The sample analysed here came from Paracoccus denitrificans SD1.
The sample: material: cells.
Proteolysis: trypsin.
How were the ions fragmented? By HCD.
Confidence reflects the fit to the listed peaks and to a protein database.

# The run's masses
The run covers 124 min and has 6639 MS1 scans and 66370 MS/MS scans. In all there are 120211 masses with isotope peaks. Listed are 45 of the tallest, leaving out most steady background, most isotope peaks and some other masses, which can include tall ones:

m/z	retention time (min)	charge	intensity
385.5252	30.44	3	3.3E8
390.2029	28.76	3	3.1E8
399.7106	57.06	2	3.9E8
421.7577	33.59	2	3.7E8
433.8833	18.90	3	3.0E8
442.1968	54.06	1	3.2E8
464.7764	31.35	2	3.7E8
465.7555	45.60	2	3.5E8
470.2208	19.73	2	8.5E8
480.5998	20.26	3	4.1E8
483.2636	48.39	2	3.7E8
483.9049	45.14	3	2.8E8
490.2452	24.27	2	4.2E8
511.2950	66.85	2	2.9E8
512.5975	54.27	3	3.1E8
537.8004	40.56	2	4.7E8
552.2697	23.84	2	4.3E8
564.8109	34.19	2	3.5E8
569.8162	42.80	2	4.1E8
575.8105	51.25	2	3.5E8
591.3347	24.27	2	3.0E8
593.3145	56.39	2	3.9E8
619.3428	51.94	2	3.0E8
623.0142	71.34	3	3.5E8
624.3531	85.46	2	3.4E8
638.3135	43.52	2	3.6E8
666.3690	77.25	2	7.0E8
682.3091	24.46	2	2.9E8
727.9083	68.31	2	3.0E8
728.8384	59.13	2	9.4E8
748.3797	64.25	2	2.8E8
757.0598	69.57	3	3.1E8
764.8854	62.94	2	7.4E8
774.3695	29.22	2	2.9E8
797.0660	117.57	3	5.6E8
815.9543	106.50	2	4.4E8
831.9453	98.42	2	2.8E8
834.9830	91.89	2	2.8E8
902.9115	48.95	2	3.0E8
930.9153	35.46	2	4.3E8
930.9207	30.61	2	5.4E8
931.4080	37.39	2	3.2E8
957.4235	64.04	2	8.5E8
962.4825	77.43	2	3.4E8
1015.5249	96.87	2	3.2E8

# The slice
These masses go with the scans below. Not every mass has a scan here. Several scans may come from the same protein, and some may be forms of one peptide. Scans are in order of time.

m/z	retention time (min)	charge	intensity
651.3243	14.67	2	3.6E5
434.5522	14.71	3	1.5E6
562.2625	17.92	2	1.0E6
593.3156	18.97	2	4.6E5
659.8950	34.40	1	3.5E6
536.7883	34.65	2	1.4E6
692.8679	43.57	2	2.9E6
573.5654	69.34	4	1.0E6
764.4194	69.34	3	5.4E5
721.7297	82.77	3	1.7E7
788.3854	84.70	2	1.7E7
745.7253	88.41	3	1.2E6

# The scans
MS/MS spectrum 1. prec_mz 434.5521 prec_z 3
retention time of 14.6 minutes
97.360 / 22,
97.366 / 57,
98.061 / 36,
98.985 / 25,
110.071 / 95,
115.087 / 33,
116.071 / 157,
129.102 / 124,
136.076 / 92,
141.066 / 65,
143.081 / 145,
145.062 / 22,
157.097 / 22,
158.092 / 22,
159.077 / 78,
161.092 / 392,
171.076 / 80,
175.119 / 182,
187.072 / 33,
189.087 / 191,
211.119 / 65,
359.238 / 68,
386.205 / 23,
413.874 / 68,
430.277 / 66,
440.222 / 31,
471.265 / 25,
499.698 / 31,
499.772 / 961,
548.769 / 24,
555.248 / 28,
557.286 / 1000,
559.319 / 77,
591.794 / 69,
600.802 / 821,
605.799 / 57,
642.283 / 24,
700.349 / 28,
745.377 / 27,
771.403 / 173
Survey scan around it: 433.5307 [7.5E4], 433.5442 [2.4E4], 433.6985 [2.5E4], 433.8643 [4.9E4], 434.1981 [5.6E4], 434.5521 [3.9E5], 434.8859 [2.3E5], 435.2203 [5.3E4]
Call: TSDARPDEAAIR [0.99]
Protein: tRNA pseudouridine synthase B (truB, A1B5U1)
Fragment annotation: y1 = 175.119; y3 = 359.238; y4 = 430.277; y5 = 559.319; y7 = 771.403; y7++ = 386.205; y9++ = 499.772; y10++ = 557.286; y11++ = 600.802; b2 = 189.087; y1-NH3 = 158.092; y10-NH3++ = 548.769; y11-H2O++ = 591.794; b2-H2O = 171.076; a2 = 161.092; internal-AA-CO = 115.087; internal-AA = 143.081; internal-DA-CO = 159.077; internal-DA = 187.072; internal-DARP = 440.222

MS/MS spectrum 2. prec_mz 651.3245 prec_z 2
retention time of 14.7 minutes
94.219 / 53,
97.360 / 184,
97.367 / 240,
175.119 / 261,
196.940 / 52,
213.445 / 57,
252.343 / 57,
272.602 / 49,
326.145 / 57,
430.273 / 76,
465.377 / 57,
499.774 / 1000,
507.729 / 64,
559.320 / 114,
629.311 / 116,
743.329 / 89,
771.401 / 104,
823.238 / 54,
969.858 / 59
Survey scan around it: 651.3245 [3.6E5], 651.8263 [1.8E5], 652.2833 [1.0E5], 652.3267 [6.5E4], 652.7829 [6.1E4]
The same neutral mass as scan 1, at another charge and at about the same time. Shared peaks include that scan's y1, y4, y5, y7 and y9++.
Call: TSDARPDEAAIR [0.99]
Protein: tRNA pseudouridine synthase B (truB, A1B5U1)
Fragment annotation: y1 = 175.119; y4 = 430.273; y5 = 559.320; y7 = 771.401; y9++ = 499.774; b7 = 743.329; b10++ = 507.729

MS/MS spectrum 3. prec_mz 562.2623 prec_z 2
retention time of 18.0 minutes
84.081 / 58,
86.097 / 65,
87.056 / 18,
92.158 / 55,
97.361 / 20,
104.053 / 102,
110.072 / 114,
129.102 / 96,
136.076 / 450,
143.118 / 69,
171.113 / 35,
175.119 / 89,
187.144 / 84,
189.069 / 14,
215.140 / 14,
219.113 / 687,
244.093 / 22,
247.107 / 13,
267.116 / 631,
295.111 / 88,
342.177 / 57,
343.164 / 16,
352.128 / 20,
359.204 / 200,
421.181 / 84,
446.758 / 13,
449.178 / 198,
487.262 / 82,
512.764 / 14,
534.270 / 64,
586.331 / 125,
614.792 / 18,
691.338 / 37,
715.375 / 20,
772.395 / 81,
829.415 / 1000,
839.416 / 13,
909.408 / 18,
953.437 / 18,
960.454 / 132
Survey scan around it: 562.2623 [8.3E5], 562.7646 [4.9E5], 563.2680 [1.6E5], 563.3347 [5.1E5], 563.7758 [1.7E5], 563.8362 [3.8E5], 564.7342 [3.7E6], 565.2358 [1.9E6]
Call: YMGGEVQPSR [0.99]
Protein: tRNA pseudouridine synthase B (truB, A1B5U1)
Fragment annotation: y1 = 175.119; y3 = 359.204; y4 = 487.262; y5 = 586.331; y6 = 715.375; y7 = 772.395; y8 = 829.415; y9 = 960.454; b2 = 295.111; y3-NH3 = 342.177; a2 = 267.116; internal-MG = 189.069; internal-GGE = 244.093; internal-GGEV = 343.164; imm. M = 104.053; imm. Y = 136.076

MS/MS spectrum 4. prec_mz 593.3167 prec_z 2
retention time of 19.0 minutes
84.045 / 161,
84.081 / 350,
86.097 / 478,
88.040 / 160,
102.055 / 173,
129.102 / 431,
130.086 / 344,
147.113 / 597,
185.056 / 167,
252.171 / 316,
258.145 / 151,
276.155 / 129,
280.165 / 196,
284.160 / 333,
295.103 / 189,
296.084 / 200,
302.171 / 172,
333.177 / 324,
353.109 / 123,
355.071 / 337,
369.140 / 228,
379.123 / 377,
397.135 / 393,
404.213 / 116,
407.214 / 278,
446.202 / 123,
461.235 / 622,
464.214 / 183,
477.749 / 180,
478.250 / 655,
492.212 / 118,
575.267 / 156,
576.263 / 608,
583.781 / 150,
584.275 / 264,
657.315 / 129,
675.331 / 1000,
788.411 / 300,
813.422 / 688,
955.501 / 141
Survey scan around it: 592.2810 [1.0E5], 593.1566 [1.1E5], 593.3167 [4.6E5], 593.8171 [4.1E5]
Call: TSLAPGSPTAQR [0.60]; another sequence or form [0.40]
Protein: Aconitate hydratase A (Pden_3071, A1B6K8), if the peptide is right
Fragment annotation: y8 = 813.422; y8++ = 407.214; b3 = 302.171; b3-H2O = 284.160; imm. Q-NH3 = 84.045; imm. L/I = 86.097

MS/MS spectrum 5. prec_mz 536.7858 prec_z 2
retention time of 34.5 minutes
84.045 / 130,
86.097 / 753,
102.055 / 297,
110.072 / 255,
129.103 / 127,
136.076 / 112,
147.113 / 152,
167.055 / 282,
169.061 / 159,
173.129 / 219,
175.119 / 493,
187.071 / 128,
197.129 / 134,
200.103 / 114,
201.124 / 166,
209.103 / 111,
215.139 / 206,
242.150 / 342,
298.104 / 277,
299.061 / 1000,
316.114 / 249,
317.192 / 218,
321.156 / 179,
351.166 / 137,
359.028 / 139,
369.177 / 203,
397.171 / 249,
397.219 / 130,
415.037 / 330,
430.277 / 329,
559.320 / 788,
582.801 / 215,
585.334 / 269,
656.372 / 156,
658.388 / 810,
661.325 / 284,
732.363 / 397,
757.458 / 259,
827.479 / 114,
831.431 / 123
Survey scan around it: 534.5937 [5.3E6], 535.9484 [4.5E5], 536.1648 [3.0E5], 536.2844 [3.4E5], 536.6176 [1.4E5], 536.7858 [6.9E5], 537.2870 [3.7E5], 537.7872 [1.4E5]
Call: EGEVVELAAR [0.99]
Protein: tRNA pseudouridine synthase B (truB, A1B5U1)
Fragment annotation: y1 = 175.119; y3 = 317.192; y4 = 430.277; y5 = 559.320; y6 = 658.388; y7 = 757.458; b2 = 187.071; b3 = 316.114; b2-H2O = 169.061; b3-H2O = 298.104; b4-H2O = 397.171; a1 = 102.055; imm. E-H2O = 84.045; imm. L/I = 86.097

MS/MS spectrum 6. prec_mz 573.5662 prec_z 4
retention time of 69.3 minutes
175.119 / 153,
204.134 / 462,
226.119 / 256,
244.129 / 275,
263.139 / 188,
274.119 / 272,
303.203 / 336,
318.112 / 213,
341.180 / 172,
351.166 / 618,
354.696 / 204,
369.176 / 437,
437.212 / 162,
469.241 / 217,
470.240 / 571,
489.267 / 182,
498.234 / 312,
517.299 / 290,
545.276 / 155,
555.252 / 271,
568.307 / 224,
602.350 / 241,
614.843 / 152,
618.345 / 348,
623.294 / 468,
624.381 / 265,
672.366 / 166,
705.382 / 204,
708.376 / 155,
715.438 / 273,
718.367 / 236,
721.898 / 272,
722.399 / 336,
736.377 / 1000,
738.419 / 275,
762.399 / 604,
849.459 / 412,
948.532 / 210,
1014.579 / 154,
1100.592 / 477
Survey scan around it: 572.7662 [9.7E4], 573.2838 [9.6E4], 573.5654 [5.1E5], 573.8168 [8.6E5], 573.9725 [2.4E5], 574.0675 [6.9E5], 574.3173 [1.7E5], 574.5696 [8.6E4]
Call: EIHGWLIVDKPAGIGSTDVVGK [0.99]
Protein: tRNA pseudouridine synthase B (truB, A1B5U1)
Fragment annotation: y2 = 204.134; y3 = 303.203; y5 = 517.299; y6 = 618.345; y7 = 705.382; y8 = 762.399; y12 = 1100.592; y13++ = 614.843; y14++ = 672.366; y15++ = 721.898; b4 = 437.212; b5 = 623.294; b6 = 736.377; b7 = 849.459; b8 = 948.532; b6-H2O = 718.367; internal-PAG = 226.119; internal-DK = 244.129; internal-DKP = 341.180; y15++ M+1 = 722.399

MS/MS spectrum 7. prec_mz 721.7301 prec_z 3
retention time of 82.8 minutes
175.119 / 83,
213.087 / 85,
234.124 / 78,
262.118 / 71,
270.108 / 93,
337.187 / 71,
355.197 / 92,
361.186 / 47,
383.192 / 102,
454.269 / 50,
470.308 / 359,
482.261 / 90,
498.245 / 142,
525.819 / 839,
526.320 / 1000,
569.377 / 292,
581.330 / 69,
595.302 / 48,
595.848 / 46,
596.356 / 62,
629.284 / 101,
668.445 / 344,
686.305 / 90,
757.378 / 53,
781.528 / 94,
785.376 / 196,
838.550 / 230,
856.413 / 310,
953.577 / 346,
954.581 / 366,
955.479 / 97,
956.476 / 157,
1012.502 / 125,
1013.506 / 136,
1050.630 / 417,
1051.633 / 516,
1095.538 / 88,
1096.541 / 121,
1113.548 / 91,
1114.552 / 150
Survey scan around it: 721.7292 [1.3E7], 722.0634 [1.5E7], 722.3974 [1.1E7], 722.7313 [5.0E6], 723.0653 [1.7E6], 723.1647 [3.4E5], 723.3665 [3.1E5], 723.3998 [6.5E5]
Call: no confident match

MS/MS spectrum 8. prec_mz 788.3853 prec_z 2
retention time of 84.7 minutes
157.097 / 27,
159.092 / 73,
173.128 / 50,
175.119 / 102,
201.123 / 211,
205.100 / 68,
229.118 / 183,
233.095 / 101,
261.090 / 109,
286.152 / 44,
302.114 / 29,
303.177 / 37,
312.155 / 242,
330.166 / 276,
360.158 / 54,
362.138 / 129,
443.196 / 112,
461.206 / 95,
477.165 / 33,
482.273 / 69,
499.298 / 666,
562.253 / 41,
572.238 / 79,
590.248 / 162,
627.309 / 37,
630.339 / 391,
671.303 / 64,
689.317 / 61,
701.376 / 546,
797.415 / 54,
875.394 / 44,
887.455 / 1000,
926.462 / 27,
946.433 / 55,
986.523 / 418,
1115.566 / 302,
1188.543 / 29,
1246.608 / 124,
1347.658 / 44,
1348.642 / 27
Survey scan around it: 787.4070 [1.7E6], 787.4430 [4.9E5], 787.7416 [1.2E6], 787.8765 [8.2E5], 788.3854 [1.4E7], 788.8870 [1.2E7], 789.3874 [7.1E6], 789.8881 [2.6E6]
Call: not identified

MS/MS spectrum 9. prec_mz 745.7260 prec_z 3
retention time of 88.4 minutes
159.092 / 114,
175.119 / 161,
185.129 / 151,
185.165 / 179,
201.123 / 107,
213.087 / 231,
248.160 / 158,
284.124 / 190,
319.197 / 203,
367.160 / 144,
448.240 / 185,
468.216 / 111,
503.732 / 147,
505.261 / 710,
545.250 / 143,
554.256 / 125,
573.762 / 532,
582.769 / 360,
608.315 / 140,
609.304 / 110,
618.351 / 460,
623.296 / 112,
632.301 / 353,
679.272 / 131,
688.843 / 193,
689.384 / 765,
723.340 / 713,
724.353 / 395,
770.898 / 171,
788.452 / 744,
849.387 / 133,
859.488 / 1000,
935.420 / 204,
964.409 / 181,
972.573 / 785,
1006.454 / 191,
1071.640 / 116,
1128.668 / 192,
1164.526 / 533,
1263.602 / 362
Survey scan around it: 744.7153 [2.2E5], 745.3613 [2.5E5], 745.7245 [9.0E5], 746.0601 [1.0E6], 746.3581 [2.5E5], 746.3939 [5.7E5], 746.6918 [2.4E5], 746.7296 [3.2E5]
Call: AGHAGTLDPDATGVLAVALGEATK [0.99]
Protein: tRNA pseudouridine synthase B (truB, A1B5U1)
Fragment annotation: y2 = 248.160; y3 = 319.197; y4 = 448.240; y5 = 505.261; y6 = 618.351; y7 = 689.384; y8 = 788.452; y9 = 859.488; y10 = 972.573; y11 = 1071.640; y12 = 1128.668; b7 = 608.315; b8 = 723.340; b10 = 935.420; b10++ = 468.216; b11 = 1006.454; b11++ = 503.732; b12++ = 554.256; b13 = 1164.526; b13++ = 582.769; b14 = 1263.602; b14++ = 632.301; b15++ = 688.843; b12-H2O++ = 545.250; b13-H2O++ = 573.762; b14-H2O++ = 623.296; internal-LA = 185.129; internal-DP = 213.087; internal-PDA = 284.124

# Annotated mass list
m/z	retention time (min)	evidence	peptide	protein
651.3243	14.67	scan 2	TSDARPDEAAIR	truB
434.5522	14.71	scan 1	TSDARPDEAAIR	truB
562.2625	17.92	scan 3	YMGGEVQPSR	truB
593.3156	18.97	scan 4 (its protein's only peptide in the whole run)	TSLAPGSPTAQR (uncertain)	Aconitate hydratase A (A1B6K8), if the peptide is right (rests on one peptide)
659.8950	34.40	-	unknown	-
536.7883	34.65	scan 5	EGEVVELAAR	truB
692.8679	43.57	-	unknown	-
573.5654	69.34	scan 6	EIHGWLIVDKPAGIGSTDVVGK	truB
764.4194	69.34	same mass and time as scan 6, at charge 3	EIHGWLIVDKPAGIGSTDVVGK	truB
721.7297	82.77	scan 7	unknown	-
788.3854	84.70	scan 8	unknown	-
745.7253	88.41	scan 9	AGHAGTLDPDATGVLAVALGEATK	truB

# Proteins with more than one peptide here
- Scans 1, 2, 3, 5, 6 and 9: 5 peptides of tRNA pseudouridine synthase B (truB, A1B5U1). These scans cover residues 8-29, 39-62, 96-107, 140-149 and 284-293 of its 298 residues.